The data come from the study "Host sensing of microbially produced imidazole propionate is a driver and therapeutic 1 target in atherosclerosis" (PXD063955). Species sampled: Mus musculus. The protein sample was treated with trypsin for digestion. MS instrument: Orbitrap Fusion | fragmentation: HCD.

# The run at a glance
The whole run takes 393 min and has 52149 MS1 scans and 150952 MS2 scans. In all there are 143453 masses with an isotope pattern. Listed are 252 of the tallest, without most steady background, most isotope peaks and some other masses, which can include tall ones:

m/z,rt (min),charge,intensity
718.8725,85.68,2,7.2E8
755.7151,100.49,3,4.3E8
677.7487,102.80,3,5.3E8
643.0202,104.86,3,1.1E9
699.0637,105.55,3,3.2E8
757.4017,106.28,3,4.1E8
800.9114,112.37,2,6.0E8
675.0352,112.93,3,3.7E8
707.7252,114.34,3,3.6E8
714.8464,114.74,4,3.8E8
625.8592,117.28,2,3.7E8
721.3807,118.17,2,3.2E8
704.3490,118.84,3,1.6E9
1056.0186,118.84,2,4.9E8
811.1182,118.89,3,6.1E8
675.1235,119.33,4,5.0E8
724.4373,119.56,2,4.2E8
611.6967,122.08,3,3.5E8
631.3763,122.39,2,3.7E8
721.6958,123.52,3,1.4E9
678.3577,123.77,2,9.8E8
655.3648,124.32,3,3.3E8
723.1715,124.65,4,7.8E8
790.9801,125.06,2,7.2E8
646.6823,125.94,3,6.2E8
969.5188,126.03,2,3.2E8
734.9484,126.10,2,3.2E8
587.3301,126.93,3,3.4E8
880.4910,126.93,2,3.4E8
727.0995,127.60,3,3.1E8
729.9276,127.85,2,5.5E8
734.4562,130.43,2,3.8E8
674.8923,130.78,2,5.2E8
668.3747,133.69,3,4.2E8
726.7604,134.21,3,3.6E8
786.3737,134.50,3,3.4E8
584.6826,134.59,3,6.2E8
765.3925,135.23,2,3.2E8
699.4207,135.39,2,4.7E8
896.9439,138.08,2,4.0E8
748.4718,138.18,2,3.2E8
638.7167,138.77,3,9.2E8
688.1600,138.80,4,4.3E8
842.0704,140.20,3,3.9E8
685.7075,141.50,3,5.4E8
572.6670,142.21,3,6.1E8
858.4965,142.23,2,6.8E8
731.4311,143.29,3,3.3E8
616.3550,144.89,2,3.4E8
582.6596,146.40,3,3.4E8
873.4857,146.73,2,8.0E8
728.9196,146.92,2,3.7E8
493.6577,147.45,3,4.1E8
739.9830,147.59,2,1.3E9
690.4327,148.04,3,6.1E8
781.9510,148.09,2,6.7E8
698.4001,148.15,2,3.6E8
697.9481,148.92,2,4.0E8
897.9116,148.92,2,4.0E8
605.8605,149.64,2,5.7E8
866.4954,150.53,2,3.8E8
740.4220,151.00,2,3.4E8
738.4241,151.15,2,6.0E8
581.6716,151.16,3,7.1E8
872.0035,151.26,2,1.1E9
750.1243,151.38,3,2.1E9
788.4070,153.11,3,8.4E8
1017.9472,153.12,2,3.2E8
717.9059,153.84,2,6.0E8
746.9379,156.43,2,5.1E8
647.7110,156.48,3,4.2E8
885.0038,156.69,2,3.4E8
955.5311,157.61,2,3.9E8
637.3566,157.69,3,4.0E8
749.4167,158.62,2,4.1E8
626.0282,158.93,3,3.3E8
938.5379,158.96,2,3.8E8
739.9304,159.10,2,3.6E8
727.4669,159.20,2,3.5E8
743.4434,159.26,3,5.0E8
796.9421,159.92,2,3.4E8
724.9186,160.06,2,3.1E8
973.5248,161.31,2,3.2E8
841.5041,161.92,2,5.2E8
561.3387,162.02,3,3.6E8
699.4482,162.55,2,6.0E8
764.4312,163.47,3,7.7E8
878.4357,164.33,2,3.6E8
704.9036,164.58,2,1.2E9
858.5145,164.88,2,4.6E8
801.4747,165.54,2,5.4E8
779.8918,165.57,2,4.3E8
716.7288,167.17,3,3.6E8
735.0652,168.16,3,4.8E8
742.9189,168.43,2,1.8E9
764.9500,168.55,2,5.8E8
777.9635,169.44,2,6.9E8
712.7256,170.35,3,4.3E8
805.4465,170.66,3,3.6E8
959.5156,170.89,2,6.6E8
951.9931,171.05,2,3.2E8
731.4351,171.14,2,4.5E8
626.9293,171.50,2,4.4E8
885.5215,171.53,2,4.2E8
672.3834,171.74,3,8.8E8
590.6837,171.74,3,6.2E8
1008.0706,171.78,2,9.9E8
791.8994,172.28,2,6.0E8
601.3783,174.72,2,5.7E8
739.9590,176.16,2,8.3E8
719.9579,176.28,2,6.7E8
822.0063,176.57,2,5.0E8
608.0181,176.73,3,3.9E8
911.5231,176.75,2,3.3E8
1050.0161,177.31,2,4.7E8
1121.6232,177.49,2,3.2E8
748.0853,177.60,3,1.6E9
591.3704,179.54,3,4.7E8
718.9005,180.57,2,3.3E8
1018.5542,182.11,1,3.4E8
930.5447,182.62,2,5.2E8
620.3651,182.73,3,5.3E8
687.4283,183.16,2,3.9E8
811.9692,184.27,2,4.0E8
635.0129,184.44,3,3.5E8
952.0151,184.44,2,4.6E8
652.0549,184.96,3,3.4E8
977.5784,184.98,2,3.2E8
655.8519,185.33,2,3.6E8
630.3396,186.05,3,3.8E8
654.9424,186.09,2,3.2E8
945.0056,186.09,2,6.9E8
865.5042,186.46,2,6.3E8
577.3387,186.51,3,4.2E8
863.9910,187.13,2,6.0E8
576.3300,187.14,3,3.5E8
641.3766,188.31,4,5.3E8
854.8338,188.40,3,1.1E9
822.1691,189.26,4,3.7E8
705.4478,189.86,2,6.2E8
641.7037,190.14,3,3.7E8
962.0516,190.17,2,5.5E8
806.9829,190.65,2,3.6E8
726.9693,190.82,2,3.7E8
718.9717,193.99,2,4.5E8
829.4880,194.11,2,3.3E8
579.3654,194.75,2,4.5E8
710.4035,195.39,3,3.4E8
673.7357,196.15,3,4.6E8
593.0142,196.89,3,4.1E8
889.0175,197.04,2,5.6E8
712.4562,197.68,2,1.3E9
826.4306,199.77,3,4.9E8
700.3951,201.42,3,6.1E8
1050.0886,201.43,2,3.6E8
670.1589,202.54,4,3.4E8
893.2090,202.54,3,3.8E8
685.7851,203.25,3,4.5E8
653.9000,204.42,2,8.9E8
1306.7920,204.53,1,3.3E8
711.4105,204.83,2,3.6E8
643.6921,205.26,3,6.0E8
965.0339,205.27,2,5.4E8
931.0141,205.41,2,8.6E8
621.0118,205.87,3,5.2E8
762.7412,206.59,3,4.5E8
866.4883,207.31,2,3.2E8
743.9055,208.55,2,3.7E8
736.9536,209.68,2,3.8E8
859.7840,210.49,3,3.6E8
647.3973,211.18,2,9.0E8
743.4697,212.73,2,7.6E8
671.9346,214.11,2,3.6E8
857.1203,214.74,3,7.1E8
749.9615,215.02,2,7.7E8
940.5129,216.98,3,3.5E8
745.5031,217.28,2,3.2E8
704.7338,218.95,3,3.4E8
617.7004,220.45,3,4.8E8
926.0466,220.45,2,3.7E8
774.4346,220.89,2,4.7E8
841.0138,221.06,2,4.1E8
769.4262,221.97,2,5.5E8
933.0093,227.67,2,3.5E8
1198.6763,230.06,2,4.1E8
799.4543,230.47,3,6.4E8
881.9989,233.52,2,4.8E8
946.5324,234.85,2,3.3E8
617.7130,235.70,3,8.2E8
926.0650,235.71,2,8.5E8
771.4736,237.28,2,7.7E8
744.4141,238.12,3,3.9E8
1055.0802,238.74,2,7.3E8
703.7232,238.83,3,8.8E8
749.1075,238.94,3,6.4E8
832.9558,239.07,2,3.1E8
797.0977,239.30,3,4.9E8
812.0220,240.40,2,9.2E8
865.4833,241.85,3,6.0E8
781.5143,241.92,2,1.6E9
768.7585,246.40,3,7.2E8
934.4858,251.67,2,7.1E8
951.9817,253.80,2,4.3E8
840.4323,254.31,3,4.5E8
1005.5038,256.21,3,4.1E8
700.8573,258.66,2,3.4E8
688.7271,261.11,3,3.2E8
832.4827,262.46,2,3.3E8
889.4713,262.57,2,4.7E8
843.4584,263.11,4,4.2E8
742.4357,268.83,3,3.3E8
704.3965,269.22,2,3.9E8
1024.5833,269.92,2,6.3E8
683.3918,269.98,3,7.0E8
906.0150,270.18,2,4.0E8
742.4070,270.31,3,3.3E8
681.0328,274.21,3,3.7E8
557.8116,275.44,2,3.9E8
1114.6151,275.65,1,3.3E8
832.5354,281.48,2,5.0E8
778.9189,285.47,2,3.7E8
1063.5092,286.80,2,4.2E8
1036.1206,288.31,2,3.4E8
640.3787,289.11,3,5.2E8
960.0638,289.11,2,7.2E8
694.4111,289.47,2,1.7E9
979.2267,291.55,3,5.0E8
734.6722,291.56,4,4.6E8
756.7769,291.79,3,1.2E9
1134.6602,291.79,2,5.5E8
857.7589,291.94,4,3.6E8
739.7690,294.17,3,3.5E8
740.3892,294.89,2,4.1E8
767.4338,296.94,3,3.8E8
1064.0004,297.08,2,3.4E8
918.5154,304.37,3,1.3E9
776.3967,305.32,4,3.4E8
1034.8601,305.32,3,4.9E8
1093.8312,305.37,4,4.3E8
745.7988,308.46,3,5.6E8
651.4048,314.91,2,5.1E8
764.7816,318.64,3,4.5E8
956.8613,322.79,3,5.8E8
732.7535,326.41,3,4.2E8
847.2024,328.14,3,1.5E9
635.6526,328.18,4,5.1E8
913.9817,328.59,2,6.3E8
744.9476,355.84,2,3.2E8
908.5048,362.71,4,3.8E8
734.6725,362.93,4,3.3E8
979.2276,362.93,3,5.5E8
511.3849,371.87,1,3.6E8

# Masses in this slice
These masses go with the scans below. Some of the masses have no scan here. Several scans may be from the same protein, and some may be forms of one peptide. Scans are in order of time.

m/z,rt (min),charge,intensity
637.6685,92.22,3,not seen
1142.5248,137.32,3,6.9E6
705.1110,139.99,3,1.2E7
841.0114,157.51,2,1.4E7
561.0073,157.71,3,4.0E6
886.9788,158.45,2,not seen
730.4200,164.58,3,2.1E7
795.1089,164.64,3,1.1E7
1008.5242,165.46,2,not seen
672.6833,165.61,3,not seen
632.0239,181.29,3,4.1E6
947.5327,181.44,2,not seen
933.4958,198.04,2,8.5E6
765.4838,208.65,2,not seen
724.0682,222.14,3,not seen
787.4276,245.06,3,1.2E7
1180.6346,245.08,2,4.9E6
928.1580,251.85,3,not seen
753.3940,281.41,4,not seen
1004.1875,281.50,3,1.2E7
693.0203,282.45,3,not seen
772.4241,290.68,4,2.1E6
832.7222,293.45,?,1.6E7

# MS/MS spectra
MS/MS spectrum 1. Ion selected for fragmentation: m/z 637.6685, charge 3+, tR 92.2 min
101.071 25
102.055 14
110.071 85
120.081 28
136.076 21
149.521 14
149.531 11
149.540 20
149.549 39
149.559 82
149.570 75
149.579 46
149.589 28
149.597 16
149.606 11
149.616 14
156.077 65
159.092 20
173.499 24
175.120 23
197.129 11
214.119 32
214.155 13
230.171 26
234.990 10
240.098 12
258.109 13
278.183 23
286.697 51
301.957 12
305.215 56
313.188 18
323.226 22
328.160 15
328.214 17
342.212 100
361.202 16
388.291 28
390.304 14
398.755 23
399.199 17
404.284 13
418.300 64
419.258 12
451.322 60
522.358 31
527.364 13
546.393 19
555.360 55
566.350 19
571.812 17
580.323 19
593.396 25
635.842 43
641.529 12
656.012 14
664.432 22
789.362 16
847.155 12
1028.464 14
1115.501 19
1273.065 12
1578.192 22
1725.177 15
Hits:
1. [TMTpro]-LHQLSGSDQLEATAH: 99%
From: C-Jun-amino-terminal kinase-interacting protein 4 (Spag9, Q58A65)
Fragment matches:
m/z 156.077: y1
m/z 328.160: y3
m/z 399.199: y4
m/z 1028.464: y10
m/z 1115.501: y11
m/z 418.300: b1
m/z 555.360: b2
m/z 278.183: b2²⁺
m/z 342.212: b3²⁺
m/z 398.755: b4²⁺
m/z 571.812: b8²⁺
m/z 635.842: b9²⁺
m/z 390.304: a1
m/z 527.364: a2
m/z 101.071: imm Q
m/z 102.055: imm E
m/z 110.071: imm H
m/z 305.215: intact tag

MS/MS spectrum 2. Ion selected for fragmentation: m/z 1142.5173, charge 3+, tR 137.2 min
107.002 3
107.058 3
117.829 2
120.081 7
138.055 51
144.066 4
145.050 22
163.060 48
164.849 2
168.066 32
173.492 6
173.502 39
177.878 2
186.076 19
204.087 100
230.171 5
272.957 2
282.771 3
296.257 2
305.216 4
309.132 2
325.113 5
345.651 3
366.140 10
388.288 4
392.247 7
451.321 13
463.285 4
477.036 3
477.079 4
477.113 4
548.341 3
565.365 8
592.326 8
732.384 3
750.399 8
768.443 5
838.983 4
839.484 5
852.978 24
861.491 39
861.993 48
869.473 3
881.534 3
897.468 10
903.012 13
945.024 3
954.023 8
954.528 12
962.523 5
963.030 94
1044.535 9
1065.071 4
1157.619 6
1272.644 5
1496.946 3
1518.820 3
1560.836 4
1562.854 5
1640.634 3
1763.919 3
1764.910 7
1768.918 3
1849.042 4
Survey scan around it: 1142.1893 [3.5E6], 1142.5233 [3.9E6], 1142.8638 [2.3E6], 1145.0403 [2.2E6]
Hits:
1. [TMTpro]-SAEGTFFIN[Glycan:HexNAc2Hex8]K[TMTpro] as its M+1 isotope: 90%
From: Beta-hexosaminidase subunit alpha (Hexa, P29416)
Fragment matches:
m/z 451.321: y1
m/z 565.365: y2
m/z 392.247: b1
m/z 463.285: b2
m/z 592.326: b3
m/z 750.399: b5
m/z 897.468: b6
m/z 1044.535: b7
m/z 1157.619: b8
m/z 548.341: y2-NH3
m/z 732.384: b5-H2O
m/z 869.473: a6
m/z 138.055: HexNAc fragment
m/z 144.066: HexNAc fragment
m/z 168.066: HexNAc-2H2O
m/z 186.076: HexNAc-H2O
m/z 204.087: HexNAc
m/z 366.140: HexHexNAc
m/z 861.491: Y0²⁺
m/z 963.030: Y1²⁺
m/z 120.081: imm F
m/z 305.216: intact tag
m/z 861.993: Y0²⁺ isotope

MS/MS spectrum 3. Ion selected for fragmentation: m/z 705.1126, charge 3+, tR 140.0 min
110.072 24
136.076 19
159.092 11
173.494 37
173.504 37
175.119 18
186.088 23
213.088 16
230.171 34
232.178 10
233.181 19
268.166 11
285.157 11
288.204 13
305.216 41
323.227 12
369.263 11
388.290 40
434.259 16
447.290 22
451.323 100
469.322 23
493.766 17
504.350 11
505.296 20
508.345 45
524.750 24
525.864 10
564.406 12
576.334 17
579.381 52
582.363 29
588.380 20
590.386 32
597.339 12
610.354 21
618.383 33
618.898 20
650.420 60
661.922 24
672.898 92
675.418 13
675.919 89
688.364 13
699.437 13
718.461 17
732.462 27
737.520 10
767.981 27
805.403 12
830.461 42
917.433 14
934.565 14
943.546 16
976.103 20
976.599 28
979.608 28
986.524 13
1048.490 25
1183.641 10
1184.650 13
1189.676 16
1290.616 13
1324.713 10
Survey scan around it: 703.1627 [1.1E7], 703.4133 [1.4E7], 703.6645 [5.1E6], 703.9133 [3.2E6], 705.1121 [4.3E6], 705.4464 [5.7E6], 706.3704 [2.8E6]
Hits:
1. [TMTpro]-K[TMTpro]ISIEGNIAAGK[TMTpro]: 99%
From: Deoxycytidine kinase (Dck, P43346)
Fragment matches:
m/z 451.323: y1
m/z 508.345: y2
m/z 579.381: y3
m/z 650.420: y4
m/z 934.565: y7
m/z 737.520: b1
m/z 369.263: b1²⁺
m/z 469.322: b3²⁺
m/z 525.864: b4²⁺
m/z 590.386: b5²⁺
m/z 618.898: b6²⁺
m/z 675.919: b7²⁺
m/z 732.462: b8²⁺
m/z 767.981: b9²⁺
m/z 699.437: prec-NH3³⁺
m/z 285.157: int GNI
m/z 305.216: intact tag

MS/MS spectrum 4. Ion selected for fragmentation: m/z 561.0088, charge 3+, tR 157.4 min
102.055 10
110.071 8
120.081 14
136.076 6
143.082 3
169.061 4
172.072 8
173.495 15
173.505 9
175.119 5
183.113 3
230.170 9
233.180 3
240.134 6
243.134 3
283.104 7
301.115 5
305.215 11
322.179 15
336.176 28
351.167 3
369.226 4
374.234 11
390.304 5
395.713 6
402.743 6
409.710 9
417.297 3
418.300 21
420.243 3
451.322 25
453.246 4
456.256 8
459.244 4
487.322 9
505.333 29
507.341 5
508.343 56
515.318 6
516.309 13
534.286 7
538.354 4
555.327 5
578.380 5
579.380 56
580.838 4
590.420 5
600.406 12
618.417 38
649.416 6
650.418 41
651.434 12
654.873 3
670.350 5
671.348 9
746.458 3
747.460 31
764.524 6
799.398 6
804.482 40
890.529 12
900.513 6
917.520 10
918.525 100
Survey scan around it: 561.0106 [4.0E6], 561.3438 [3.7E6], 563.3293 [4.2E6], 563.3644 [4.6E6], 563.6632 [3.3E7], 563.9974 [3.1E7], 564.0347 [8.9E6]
Relative to scan 3, this peptide measures about 432.31 Da lighter. Recurring here: that scan's y1, y2, y3 and y4.
Hits:
1. [TMTpro]-ISIEGNIAAGK[TMTpro]: 99%
From: Deoxycytidine kinase (Dck, P43346)
Fragment matches:
m/z 451.322: y1
m/z 508.343: y2
m/z 579.380: y3
m/z 650.418: y4
m/z 418.300: b1
m/z 505.333: b2
m/z 618.417: b3
m/z 747.460: b4
m/z 804.482: b5
m/z 918.525: b6
m/z 487.322: b2-H2O
m/z 600.406: b3-H2O
m/z 900.513: b6-H2O
m/z 390.304: a1
m/z 590.420: a3
m/z 890.529: a6
m/z 143.082: int AA
m/z 172.072: int GN
m/z 243.134: int IE
m/z 283.104: int EGN-H2O
m/z 301.115: int EGN
m/z 102.055: imm E
m/z 305.215: intact tag

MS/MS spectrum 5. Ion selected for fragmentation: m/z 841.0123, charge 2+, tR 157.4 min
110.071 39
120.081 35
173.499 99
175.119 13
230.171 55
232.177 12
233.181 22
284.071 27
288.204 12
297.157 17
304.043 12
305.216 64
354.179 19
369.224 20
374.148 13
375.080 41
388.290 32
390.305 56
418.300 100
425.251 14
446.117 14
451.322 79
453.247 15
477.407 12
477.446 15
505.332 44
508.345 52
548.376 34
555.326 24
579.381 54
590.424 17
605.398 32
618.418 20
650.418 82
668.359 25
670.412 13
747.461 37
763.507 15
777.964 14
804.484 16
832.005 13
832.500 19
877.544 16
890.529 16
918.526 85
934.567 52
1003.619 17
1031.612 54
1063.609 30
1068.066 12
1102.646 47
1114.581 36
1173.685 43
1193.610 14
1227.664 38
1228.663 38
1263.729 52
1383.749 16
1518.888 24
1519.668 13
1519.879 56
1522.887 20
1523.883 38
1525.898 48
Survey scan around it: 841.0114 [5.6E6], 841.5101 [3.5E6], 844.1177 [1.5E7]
Same neutral mass as scan 4, at another charge and at about the same time. Recurring here: that scan's b3, b4, b5, b6, y1, y2, y3 and y4.
Hits:
1. [TMTpro]-ISIEGNIAAGK[TMTpro]: 99%
From: Deoxycytidine kinase (Dck, P43346)
Fragment matches:
m/z 451.322: y1
m/z 508.345: y2
m/z 579.381: y3
m/z 650.418: y4
m/z 763.507: y5
m/z 877.544: y6
m/z 934.567: y7
m/z 1063.609: y8
m/z 1263.729: y10
m/z 418.300: b1
m/z 505.332: b2
m/z 618.418: b3
m/z 747.461: b4
m/z 804.484: b5
m/z 918.526: b6
m/z 1031.612: b7
m/z 1102.646: b8
m/z 1173.685: b9
m/z 390.305: a1
m/z 590.424: a3
m/z 890.529: a6
m/z 1003.619: a7
m/z 832.005: prec-H2O²⁺
m/z 832.500: prec-NH3²⁺
m/z 305.216: intact tag

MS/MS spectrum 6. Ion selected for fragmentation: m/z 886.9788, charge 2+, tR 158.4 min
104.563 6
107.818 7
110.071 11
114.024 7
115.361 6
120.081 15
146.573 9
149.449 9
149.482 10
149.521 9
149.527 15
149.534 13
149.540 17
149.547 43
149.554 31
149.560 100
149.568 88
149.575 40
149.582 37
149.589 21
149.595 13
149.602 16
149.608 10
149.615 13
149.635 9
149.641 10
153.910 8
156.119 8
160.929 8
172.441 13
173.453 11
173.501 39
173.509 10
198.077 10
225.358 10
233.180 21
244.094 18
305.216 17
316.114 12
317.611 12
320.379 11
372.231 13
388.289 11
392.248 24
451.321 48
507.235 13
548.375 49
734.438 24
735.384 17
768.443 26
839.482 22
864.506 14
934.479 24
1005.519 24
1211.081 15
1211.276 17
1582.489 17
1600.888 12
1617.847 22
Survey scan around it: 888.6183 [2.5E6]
Hits:
1. [TMTpro]-SVEDAQAWMK[TMTpro]: 99%
From: Nesprin-3 (Syne3, Q4FZC9)
Fragment matches:
m/z 451.321: y1
m/z 768.443: y3
m/z 839.482: y4
m/z 392.248: b1
m/z 735.384: b4
m/z 934.479: b6
m/z 1005.519: b7
m/z 305.216: intact tag

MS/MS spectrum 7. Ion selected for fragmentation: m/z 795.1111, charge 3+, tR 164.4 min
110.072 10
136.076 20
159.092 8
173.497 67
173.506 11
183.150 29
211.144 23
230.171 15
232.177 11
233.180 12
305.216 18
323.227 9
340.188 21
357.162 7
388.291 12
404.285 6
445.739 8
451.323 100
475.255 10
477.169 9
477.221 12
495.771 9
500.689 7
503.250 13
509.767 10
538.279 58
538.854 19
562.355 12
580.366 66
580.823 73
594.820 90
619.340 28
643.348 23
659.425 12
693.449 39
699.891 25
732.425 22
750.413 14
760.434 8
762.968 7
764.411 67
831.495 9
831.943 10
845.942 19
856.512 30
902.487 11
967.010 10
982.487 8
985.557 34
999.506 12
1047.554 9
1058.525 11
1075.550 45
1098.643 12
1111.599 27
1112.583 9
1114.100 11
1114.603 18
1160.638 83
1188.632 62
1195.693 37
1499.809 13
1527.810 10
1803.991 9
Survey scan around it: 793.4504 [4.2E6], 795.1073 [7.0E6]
Hits:
1. [TMTpro]-GRNEEQGIPLEYLEK[TMTpro]: 99%
From: Deoxycytidine kinase (Dck, P43346)
Fragment matches:
m/z 451.323: y1
m/z 580.366: y2
m/z 693.449: y3
m/z 856.512: y4
m/z 985.557: y5
m/z 1098.643: y6
m/z 1195.693: y7
m/z 445.739: b5²⁺
m/z 509.767: b6²⁺
m/z 1075.550: b7
m/z 538.279: b7²⁺
m/z 1188.632: b8
m/z 594.820: b8²⁺
m/z 643.348: b9²⁺
m/z 699.891: b10²⁺
m/z 1527.810: b11
m/z 764.411: b11²⁺
m/z 845.942: b12²⁺
m/z 902.487: b13²⁺
m/z 967.010: b14²⁺
m/z 562.355: y2-H2O
m/z 1058.525: b7-NH3
m/z 1047.554: a7
m/z 1160.638: a8
m/z 183.150: int IP-CO
m/z 211.144: int IP
m/z 340.188: int PLE
m/z 503.250: int PLEY
m/z 136.076: imm Y
m/z 305.216: intact tag

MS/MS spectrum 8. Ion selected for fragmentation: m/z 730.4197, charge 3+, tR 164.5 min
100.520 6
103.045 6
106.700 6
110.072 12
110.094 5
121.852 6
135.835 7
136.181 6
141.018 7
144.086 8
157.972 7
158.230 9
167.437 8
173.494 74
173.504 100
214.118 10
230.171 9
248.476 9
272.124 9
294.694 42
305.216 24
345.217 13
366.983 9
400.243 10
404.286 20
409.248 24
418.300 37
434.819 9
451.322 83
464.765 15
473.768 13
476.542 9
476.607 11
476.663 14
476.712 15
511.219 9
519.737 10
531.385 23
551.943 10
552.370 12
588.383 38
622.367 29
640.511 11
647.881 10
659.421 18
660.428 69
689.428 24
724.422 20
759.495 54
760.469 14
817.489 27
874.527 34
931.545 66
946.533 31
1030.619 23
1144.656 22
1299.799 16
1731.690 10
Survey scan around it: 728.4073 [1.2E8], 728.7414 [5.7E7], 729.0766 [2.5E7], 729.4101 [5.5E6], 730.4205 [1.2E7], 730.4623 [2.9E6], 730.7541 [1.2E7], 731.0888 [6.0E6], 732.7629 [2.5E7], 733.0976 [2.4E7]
Hits:
1. [TMTpro]-ILEVN[Deamidated]GVNVEGATHK[TMTpro]: 99%
From: Sorting nexin-27 (Snx27, Q3UHD6)
Fragment matches:
m/z 451.322: y1
m/z 588.383: y2
m/z 294.694: y2²⁺
m/z 689.428: y3
m/z 345.217: y3²⁺
m/z 760.469: y4
m/z 817.489: y5
m/z 409.248: y5²⁺
m/z 946.533: y6
m/z 473.768: y6²⁺
m/z 418.300: b1
m/z 531.385: b2
m/z 660.428: b3
m/z 759.495: b4
m/z 874.527: b5
m/z 931.545: b6
m/z 1030.619: b7
m/z 1144.656: b8
m/z 400.243: y5-H2O²⁺
m/z 464.765: y6-H2O²⁺
m/z 724.422: prec-H2O³⁺
m/z 214.118: int VN
m/z 272.124: int VN[Deamidated]G
m/z 110.072: imm H
m/z 305.216: intact tag

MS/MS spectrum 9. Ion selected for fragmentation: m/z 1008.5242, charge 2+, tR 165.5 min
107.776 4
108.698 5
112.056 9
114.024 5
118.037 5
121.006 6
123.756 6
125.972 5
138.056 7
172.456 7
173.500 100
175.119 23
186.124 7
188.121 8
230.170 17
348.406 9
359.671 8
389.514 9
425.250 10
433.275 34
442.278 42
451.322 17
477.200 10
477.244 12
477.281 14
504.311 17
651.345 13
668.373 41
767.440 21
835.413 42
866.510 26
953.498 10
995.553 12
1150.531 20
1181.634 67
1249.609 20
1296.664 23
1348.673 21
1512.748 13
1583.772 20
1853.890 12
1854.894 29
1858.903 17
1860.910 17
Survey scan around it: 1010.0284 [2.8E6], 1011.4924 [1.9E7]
Hits:
1. [TMTpro]-QASEDWEVVPEPVAR: 99%
From: Deoxycytidine kinase (Dck, P43346)
Fragment matches:
m/z 175.119: y1
m/z 442.278: y4
m/z 668.373: y6
m/z 767.440: y7
m/z 866.510: y8
m/z 995.553: y9
m/z 1181.634: y10
m/z 1296.664: y11
m/z 1512.748: y13
m/z 1583.772: y14
m/z 433.275: b1
m/z 504.311: b2
m/z 835.413: b5
m/z 1150.531: b7
m/z 1249.609: b8
m/z 1348.673: b9
m/z 425.250: y4-NH3
m/z 651.345: y6-NH3

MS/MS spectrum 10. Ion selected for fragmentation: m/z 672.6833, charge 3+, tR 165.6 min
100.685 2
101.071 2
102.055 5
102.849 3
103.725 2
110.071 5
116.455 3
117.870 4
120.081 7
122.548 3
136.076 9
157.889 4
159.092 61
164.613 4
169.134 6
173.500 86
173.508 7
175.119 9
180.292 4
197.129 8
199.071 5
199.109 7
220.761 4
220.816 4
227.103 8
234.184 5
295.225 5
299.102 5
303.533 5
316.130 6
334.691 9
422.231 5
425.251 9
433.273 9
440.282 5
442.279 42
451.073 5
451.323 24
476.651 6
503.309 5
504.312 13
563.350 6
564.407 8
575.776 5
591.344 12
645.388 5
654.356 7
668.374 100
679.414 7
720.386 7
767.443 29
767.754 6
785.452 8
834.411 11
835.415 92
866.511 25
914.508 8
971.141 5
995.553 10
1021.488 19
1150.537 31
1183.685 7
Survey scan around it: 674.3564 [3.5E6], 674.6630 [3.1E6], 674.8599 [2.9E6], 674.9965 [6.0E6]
The same neutral mass as scan 9, at another charge and at about the same time. Shared peaks include that scan's b5, b7, y1, y4, y6, y7, y8 and y9.
Hits:
1. [TMTpro]-QASEDWEVVPEPVAR: 99%
From: Deoxycytidine kinase (Dck, P43346)
Fragment matches:
m/z 175.119: y1
m/z 442.279: y4
m/z 668.374: y6
m/z 334.691: y6²⁺
m/z 767.443: y7
m/z 866.511: y8
m/z 995.553: y9
m/z 433.273: b1
m/z 504.312: b2
m/z 591.344: b3
m/z 720.386: b4
m/z 835.415: b5
m/z 1021.488: b6
m/z 1150.537: b7
m/z 425.251: y4-NH3
m/z 563.350: a3
m/z 169.134: int VP-CO
m/z 197.129: int VP
m/z 199.109: int PE-CO
m/z 227.103: int PE
m/z 316.130: int WE
m/z 101.071: imm Q
m/z 102.055: imm E
m/z 159.092: imm W

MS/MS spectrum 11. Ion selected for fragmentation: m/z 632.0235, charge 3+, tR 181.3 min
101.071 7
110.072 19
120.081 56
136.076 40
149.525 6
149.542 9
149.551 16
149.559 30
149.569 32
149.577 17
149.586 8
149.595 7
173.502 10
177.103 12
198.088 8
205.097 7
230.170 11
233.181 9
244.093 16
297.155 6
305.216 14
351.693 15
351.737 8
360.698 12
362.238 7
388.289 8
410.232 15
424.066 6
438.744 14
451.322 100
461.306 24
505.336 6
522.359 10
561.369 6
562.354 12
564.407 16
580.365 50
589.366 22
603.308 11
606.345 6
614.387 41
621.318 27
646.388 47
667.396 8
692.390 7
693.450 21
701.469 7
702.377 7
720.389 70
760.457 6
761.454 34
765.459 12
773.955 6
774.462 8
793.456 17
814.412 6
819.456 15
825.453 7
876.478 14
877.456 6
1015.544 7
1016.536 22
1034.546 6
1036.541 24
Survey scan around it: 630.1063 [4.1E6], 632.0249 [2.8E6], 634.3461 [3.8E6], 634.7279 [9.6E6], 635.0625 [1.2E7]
Hits:
1. [TMTpro]-DGGSVVGASVFYK[TMTpro]: 99%
From: C-Jun-amino-terminal kinase-interacting protein 4 (Spag9, Q58A65)
Fragment matches:
m/z 451.322: y1
m/z 614.387: y2
m/z 761.454: y3
m/z 621.318: b4
m/z 720.389: b5
m/z 819.456: b6
m/z 876.478: b7
m/z 1034.546: b9
m/z 603.308: b4-H2O
m/z 702.377: b5-H2O
m/z 1016.536: b9-H2O
m/z 692.390: a5
m/z 120.081: imm F
m/z 136.076: imm Y
m/z 305.216: intact tag
Likely interfering peptide: [TMTpro]-GVQGFQDYIEK[TMTpro] [z=3] - b2 461.306, y2 580.365, b3 589.366, b4 646.388, y3 693.450, b5 793.456, b7 1036.541

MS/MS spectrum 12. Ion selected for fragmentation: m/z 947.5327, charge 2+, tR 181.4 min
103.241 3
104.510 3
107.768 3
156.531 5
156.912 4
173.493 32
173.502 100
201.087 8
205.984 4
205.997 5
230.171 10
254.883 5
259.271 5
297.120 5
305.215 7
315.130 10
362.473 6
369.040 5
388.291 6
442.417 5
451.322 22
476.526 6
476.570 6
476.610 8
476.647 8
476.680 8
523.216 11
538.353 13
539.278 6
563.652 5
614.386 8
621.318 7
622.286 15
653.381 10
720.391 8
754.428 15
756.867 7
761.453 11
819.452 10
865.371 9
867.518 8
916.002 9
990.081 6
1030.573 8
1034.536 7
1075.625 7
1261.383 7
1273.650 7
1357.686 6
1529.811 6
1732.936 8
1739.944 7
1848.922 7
Same neutral mass as scan 11, in a different charge state and at about the same time. Shared peaks include that scan's b4, b5, b6, b9, y1, y2 and y3.
Hits:
1. [TMTpro]-DGGSVVGASVFYK[TMTpro]: 99%
From: C-Jun-amino-terminal kinase-interacting protein 4 (Spag9, Q58A65)
Fragment matches:
m/z 451.322: y1
m/z 614.386: y2
m/z 761.453: y3
m/z 1075.625: y7
m/z 621.318: b4
m/z 720.391: b5
m/z 819.452: b6
m/z 1034.536: b9
m/z 305.215: intact tag

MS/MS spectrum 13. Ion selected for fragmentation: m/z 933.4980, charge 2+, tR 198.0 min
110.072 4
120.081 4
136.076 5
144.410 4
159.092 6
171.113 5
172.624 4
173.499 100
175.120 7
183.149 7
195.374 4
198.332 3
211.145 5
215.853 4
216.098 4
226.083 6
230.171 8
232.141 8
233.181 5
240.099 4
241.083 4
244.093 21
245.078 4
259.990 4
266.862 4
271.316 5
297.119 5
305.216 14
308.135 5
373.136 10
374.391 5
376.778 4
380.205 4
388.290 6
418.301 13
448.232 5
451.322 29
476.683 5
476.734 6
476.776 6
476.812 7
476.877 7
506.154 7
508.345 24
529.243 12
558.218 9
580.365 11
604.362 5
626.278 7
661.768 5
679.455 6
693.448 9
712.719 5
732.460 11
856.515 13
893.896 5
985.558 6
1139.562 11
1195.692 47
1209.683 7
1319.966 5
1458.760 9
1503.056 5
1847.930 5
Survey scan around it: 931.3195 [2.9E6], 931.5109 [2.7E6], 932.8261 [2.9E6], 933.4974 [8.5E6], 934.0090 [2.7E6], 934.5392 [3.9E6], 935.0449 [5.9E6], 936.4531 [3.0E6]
Relative to scan 7, the neutral mass is about 517.33 Da lighter. Shared peaks include scan 7's y1, y2, y3, y4, y5 and y7. Shifted by that mass: scan 7's b7 to 558.218 (b5 here).
Hits:
1. NEEQGIPLEYLEK[TMTpro]: 99%
From: Deoxycytidine kinase (Dck, P43346)
Fragment matches:
m/z 451.322: y1
m/z 580.365: y2
m/z 693.448: y3
m/z 856.515: y4
m/z 985.558: y5
m/z 1195.692: y7
m/z 244.093: b2
m/z 373.136: b3
m/z 558.218: b5
m/z 226.083: b2-H2O
m/z 216.098: a2
m/z 136.076: imm Y
m/z 305.216: intact tag

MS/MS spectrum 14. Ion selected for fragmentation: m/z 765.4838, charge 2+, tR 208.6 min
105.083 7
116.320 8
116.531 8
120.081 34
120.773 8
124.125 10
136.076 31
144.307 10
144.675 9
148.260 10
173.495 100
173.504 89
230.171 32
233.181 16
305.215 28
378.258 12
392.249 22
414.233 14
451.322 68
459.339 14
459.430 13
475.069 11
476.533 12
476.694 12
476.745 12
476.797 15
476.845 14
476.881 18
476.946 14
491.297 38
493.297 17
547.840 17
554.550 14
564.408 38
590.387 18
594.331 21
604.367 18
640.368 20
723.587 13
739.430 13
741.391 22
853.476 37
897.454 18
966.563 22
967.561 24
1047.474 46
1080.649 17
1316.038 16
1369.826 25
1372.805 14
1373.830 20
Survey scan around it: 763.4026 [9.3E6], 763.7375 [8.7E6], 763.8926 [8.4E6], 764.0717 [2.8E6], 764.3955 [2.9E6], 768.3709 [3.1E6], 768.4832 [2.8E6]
Hits:
1. [TMTpro]-STFVNILK[TMTpro]: 99%
From: Deoxycytidine kinase (Dck, P43346)
Fragment matches:
m/z 451.322: y1
m/z 564.408: y2
m/z 392.249: b1
m/z 493.297: b2
m/z 640.368: b3
m/z 739.430: b4
m/z 853.476: b5
m/z 966.563: b6
m/z 120.081: imm F
m/z 305.215: intact tag
m/z 967.561: b6 isotope

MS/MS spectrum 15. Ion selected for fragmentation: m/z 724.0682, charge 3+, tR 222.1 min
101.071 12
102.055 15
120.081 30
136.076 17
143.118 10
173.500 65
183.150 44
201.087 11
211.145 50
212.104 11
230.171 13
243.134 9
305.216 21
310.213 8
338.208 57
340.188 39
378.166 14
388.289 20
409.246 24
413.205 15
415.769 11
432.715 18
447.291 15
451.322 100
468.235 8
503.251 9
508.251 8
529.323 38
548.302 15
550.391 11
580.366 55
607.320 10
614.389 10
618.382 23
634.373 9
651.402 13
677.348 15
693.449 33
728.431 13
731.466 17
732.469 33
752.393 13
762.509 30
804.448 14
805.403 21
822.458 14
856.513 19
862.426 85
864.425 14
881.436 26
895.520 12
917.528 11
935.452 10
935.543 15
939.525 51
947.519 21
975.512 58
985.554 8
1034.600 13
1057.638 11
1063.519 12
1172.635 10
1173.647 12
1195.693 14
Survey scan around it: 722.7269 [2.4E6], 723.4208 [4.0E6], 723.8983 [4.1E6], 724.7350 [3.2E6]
Relative to scan 13, the neutral mass is about 304.20 Da heavier. Recurring here: that scan's y1, y2, y3, y4, y5 and y7. Moved by the same mass: that scan's b2 to 548.302, b3 to 677.348, b5 to 862.426.
Hits:
1. [TMTpro]-NEEQGIPLEYLEK[TMTpro]: 99%
From: Deoxycytidine kinase (Dck, P43346)
Fragment matches:
m/z 451.322: y1
m/z 580.366: y2
m/z 693.449: y3
m/z 856.513: y4
m/z 985.554: y5
m/z 1195.693: y7
m/z 548.302: b2
m/z 677.348: b3
m/z 805.403: b4
m/z 862.426: b5
m/z 975.512: b6
m/z 947.519: a6
m/z 340.188: int PLE
m/z 503.251: int PLEY
m/z 101.071: imm Q
m/z 102.055: imm E
m/z 136.076: imm Y
m/z 305.216: intact tag

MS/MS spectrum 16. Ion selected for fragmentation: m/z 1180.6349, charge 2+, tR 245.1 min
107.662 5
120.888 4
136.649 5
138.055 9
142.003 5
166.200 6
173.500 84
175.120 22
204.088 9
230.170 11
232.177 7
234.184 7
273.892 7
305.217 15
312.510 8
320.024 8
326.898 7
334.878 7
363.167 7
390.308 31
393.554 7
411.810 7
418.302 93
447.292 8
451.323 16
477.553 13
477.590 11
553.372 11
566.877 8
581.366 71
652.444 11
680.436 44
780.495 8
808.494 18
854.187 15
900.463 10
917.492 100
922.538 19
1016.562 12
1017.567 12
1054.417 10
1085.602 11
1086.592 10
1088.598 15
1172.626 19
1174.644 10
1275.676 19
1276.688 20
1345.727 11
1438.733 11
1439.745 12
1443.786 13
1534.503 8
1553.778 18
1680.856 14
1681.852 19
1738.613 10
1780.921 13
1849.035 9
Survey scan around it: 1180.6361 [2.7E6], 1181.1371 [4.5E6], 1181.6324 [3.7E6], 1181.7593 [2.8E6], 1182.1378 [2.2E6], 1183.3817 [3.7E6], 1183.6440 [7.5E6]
Hits:
1. [TMTpro]-LYVQNYTSAVPGTC[Carbamidomethyl]LTIR: 99%
From: Sorting nexin-27 (Snx27, Q3UHD6)
Fragment matches:
m/z 175.120: y1
m/z 917.492: y8
m/z 1016.562: y9
m/z 1174.644: y11
m/z 1275.676: y12
m/z 1438.733: y13
m/z 1680.856: y15
m/z 418.302: b1
m/z 581.366: b2
m/z 680.436: b3
m/z 808.494: b4
m/z 922.538: b5
m/z 1085.602: b6
m/z 1443.786: b10
m/z 900.463: y8-NH3
m/z 390.308: a1
m/z 553.372: a2
m/z 652.444: a3
m/z 780.495: a4
m/z 305.217: intact tag
m/z 1017.567: y9 isotope
m/z 1276.688: y12 isotope
m/z 1439.745: y13 isotope
m/z 1681.852: y15 isotope

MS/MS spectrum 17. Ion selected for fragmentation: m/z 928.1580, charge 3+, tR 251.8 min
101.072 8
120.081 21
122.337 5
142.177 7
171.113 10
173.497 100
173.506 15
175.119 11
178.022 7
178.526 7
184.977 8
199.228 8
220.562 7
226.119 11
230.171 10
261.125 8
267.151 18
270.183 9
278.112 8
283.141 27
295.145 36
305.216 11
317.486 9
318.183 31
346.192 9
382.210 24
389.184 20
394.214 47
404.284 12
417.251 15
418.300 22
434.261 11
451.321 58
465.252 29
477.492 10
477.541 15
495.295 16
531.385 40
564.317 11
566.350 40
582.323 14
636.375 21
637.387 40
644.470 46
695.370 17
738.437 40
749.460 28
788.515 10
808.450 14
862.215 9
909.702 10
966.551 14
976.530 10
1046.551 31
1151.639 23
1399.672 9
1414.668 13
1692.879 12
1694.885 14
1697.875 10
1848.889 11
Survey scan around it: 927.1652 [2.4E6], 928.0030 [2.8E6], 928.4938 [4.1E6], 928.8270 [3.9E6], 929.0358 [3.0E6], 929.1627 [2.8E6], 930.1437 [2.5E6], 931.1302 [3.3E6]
Hits:
1. FFVAVPGQVISPQSSSGGADLTADK[TMTpro]: 90%
From: C-Jun-amino-terminal kinase-interacting protein 4 (Spag9, Q58A65)
Fragment matches:
m/z 451.321: y1
m/z 566.350: y2
m/z 637.387: y3
m/z 738.437: y4
m/z 966.551: y6
m/z 1151.639: y9
m/z 295.145: b2
m/z 394.214: b3
m/z 465.252: b4
m/z 564.317: b5
m/z 267.151: a2
m/z 270.183: int VAV
m/z 283.141: int PGQ
m/z 318.183: int FVA
m/z 382.210: int VPGQ
m/z 417.251: int FVAV
m/z 495.295: int PGQVI
m/z 582.323: int PGQVIS
m/z 101.072: imm Q
m/z 120.081: imm F
m/z 305.216: intact tag

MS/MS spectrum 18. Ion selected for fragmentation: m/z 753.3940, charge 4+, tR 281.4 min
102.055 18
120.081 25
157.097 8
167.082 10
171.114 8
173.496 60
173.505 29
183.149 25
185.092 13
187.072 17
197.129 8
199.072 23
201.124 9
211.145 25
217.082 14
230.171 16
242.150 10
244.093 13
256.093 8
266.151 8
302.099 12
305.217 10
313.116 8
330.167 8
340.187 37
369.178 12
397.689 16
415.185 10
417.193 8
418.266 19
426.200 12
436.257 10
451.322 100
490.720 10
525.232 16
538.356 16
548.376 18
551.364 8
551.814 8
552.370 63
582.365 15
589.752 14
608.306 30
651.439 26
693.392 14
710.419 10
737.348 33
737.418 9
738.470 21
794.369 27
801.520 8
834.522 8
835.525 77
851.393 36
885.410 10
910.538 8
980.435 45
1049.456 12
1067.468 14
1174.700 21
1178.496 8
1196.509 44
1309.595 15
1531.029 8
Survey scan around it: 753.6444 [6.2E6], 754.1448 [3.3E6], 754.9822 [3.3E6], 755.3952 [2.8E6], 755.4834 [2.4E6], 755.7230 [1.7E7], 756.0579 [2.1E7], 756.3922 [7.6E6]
Hits:
1. [TMTpro]-MGDEGGESELLGEDLPLEPSVTK[TMTpro]: 99%
From: C-Jun-amino-terminal kinase-interacting protein 4 (Spag9, Q58A65)
Fragment matches:
m/z 451.322: y1
m/z 552.370: y2
m/z 651.439: y3
m/z 738.470: y4
m/z 835.525: y5
m/z 418.266: y5²⁺
m/z 1174.700: y8
m/z 436.257: b1
m/z 608.306: b3
m/z 737.348: b4
m/z 794.369: b5
m/z 851.393: b6
m/z 980.435: b7
m/z 1067.468: b8
m/z 1196.509: b9
m/z 1309.595: b10
m/z 693.392: y10-NH3²⁺
m/z 1049.456: b8-H2O
m/z 1178.496: b9-H2O
m/z 157.097: int PS-CO
m/z 167.082: int PS-H2O
m/z 171.114: int LG
m/z 183.149: int LP-CO
m/z 185.092: int PS
m/z 187.072: int EG
m/z 199.072: int ES-H2O
m/z 201.124: int VT
m/z 211.145: int LP
m/z 217.082: int ES
m/z 244.093: int EGG
m/z 302.099: int GDE
m/z 330.167: int SEL
m/z 340.187: int PLE
m/z 415.185: int LGED
m/z 102.055: imm E
m/z 305.217: intact tag

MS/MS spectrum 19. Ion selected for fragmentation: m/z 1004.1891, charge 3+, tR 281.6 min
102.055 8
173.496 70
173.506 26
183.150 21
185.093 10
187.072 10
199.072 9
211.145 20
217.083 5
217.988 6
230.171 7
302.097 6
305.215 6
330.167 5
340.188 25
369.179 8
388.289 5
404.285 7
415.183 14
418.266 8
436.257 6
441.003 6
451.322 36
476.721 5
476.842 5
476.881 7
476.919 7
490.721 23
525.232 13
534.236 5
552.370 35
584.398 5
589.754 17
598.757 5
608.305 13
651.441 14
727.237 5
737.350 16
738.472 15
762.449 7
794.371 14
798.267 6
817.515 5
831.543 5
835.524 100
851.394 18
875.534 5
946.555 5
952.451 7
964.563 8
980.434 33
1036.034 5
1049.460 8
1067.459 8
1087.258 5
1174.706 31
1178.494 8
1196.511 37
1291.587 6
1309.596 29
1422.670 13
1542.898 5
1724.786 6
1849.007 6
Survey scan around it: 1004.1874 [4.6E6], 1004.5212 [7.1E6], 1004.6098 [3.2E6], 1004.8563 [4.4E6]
The same neutral mass as scan 18, in a different charge state and at about the same time. Shared peaks include that scan's b10, y1, y2, y3, y4, y5, y5²⁺ and y8.
Hits:
1. [TMTpro]-MGDEGGESELLGEDLPLEPSVTK[TMTpro]: 99%
From: C-Jun-amino-terminal kinase-interacting protein 4 (Spag9, Q58A65)
Fragment matches:
m/z 451.322: y1
m/z 552.370: y2
m/z 651.441: y3
m/z 738.472: y4
m/z 835.524: y5
m/z 418.266: y5²⁺
m/z 964.563: y6
m/z 1174.706: y8
m/z 436.257: b1
m/z 608.305: b3
m/z 737.350: b4
m/z 794.371: b5
m/z 851.394: b6
m/z 980.434: b7
m/z 1067.459: b8
m/z 1196.511: b9
m/z 1309.596: b10
m/z 1422.670: b11
m/z 817.515: y5-H2O
m/z 946.555: y6-H2O
m/z 1049.460: b8-H2O
m/z 1178.494: b9-H2O
m/z 1291.587: b10-H2O
m/z 183.150: int LP-CO
m/z 185.093: int PS
m/z 187.072: int EG
m/z 199.072: int ES-H2O
m/z 211.145: int LP
m/z 217.083: int ES
m/z 302.097: int GDE
m/z 330.167: int SEL
m/z 340.188: int PLE
m/z 415.183: int LGED
m/z 102.055: imm E
m/z 305.215: intact tag

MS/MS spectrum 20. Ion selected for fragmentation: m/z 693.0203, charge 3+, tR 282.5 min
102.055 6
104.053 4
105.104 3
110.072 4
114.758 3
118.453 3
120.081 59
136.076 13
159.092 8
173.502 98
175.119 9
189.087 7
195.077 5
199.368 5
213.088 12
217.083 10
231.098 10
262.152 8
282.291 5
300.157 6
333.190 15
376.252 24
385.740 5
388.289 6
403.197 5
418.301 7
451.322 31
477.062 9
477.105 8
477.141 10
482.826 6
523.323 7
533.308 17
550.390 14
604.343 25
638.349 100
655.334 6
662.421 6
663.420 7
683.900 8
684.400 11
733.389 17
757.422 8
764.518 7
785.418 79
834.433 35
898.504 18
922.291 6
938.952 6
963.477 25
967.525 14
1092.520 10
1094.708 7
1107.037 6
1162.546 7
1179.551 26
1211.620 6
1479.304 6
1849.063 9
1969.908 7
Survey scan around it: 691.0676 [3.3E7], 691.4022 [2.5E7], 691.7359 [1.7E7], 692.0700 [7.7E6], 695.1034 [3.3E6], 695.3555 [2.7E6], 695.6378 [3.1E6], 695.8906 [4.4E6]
Hits:
1. [TMTpro]-AFDFLSEETEASLASR: 99%
From: C-Jun-amino-terminal kinase-interacting protein 4 (Spag9, Q58A65)
Fragment matches:
m/z 175.119: y1
m/z 262.152: y2
m/z 333.190: y3
m/z 533.308: y5
m/z 604.343: y6
m/z 733.389: y7
m/z 834.433: y8
m/z 963.477: y9
m/z 1092.520: y10
m/z 1179.551: y11
m/z 376.252: b1
m/z 523.323: b2
m/z 638.349: b3
m/z 785.418: b4
m/z 898.504: b5
m/z 967.525: b6-H2O
m/z 757.422: a4
m/z 189.087: int SE-CO
m/z 213.088: int ET-H2O
m/z 217.083: int SE
m/z 231.098: int ET
m/z 102.055: imm E
m/z 120.081: imm F

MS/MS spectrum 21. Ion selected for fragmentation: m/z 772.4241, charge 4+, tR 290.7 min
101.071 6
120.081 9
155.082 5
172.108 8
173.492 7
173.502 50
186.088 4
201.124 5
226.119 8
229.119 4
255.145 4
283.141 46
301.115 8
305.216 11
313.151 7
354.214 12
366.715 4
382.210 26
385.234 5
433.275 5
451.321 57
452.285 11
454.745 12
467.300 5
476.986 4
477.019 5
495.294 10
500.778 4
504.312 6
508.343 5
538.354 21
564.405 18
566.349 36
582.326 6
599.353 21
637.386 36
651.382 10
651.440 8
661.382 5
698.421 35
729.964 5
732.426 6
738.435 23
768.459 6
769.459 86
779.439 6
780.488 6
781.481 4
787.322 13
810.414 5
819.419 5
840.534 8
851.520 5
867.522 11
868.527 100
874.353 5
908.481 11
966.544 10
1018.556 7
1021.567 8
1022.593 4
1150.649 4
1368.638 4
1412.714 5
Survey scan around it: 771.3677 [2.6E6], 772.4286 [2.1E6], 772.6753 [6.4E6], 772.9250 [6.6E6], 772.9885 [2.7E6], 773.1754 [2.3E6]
Relative to scan 17, this peptide measures about 304.22 Da heavier. The peaks in common include scan 17's y1, y2, y3, y4 and y6. Moved by the same mass: that scan's b2 to 599.353, b3 to 698.421, b4 to 769.459, b5 to 868.527.
Hits:
1. [TMTpro]-FFVAVPGQVISPQSSSGGADLTADK[TMTpro]: 99%
From: C-Jun-amino-terminal kinase-interacting protein 4 (Spag9, Q58A65)
Fragment matches:
m/z 451.321: y1
m/z 566.349: y2
m/z 637.386: y3
m/z 738.435: y4
m/z 851.520: y5
m/z 966.544: y6
m/z 1412.714: y12
m/z 819.419: y14²⁺
m/z 452.285: b1
m/z 599.353: b2
m/z 698.421: b3
m/z 769.459: b4
m/z 868.527: b5
m/z 1022.593: b7
m/z 810.414: y14-H2O²⁺
m/z 840.534: a5
m/z 155.082: int PG
m/z 186.088: int GQ
m/z 201.124: int IS
m/z 226.119: int PQ
m/z 229.119: int DL
m/z 283.141: int PGQ
m/z 301.115: int GGAD
m/z 313.151: int SPQ
m/z 382.210: int VPGQ
m/z 495.294: int PGQVI
m/z 582.326: int PGQVIS
m/z 101.071: imm Q
m/z 120.081: imm F
m/z 305.216: intact tag

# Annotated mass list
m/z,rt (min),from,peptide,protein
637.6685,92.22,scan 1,[TMTpro]-LHQLSGSDQLEATAH,Spag9
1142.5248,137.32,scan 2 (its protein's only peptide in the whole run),[TMTpro]-SAEGTFFIN[Glycan:HexNAc2Hex8]K[TMTpro] as its M+1 isotope,Hexa (rests on one peptide)
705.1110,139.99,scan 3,[TMTpro]-K[TMTpro]ISIEGNIAAGK[TMTpro],Dck
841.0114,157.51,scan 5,[TMTpro]-ISIEGNIAAGK[TMTpro],Dck
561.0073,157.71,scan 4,[TMTpro]-ISIEGNIAAGK[TMTpro],Dck
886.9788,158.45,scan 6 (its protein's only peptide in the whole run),[TMTpro]-SVEDAQAWMK[TMTpro],Syne3 (rests on one peptide)
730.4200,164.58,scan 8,[TMTpro]-ILEVN[Deamidated]GVNVEGATHK[TMTpro],Snx27
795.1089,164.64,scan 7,[TMTpro]-GRNEEQGIPLEYLEK[TMTpro],Dck
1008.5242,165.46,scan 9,[TMTpro]-QASEDWEVVPEPVAR,Dck
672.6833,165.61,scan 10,[TMTpro]-QASEDWEVVPEPVAR,Dck
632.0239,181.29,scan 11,[TMTpro]-DGGSVVGASVFYK[TMTpro],Spag9
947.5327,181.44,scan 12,[TMTpro]-DGGSVVGASVFYK[TMTpro],Spag9
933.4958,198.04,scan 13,NEEQGIPLEYLEK[TMTpro],Dck
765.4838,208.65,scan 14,[TMTpro]-STFVNILK[TMTpro],Dck
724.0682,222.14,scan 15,[TMTpro]-NEEQGIPLEYLEK[TMTpro],Dck
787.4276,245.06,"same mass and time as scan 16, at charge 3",[TMTpro]-LYVQNYTSAVPGTC[Carbamidomethyl]LTIR,Snx27
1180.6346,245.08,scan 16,[TMTpro]-LYVQNYTSAVPGTC[Carbamidomethyl]LTIR,Snx27
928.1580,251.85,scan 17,FFVAVPGQVISPQSSSGGADLTADK[TMTpro],Spag9
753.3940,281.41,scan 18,[TMTpro]-MGDEGGESELLGEDLPLEPSVTK[TMTpro],Spag9
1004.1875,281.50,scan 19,[TMTpro]-MGDEGGESELLGEDLPLEPSVTK[TMTpro],Spag9
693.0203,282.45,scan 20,[TMTpro]-AFDFLSEETEASLASR,Spag9
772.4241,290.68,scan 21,[TMTpro]-FFVAVPGQVISPQSSSGGADLTADK[TMTpro],Spag9
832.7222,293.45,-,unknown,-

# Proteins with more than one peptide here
- Scans 1, 11, 12, 17, 18, 19, 20 and 21: 5 peptides of C-Jun-amino-terminal kinase-interacting protein 4 (Spag9, Q58A65). These scans cover residues 179-193, 606-621, 702-714, 1228-1252 and 1283-1305 of its 1321 residues.
- Scans 3, 4, 5, 7, 9, 10, 13, 14 and 15: 6 peptides of Deoxycytidine kinase (Dck, P43346). These scans cover residues 23-57 and 193-207 of its 260 residues.
- Scans 8 and 16: 2 peptides of Sorting nexin-27 (Snx27, Q3UHD6). These scans cover residues 99-113 and 339-356 of its 539 residues.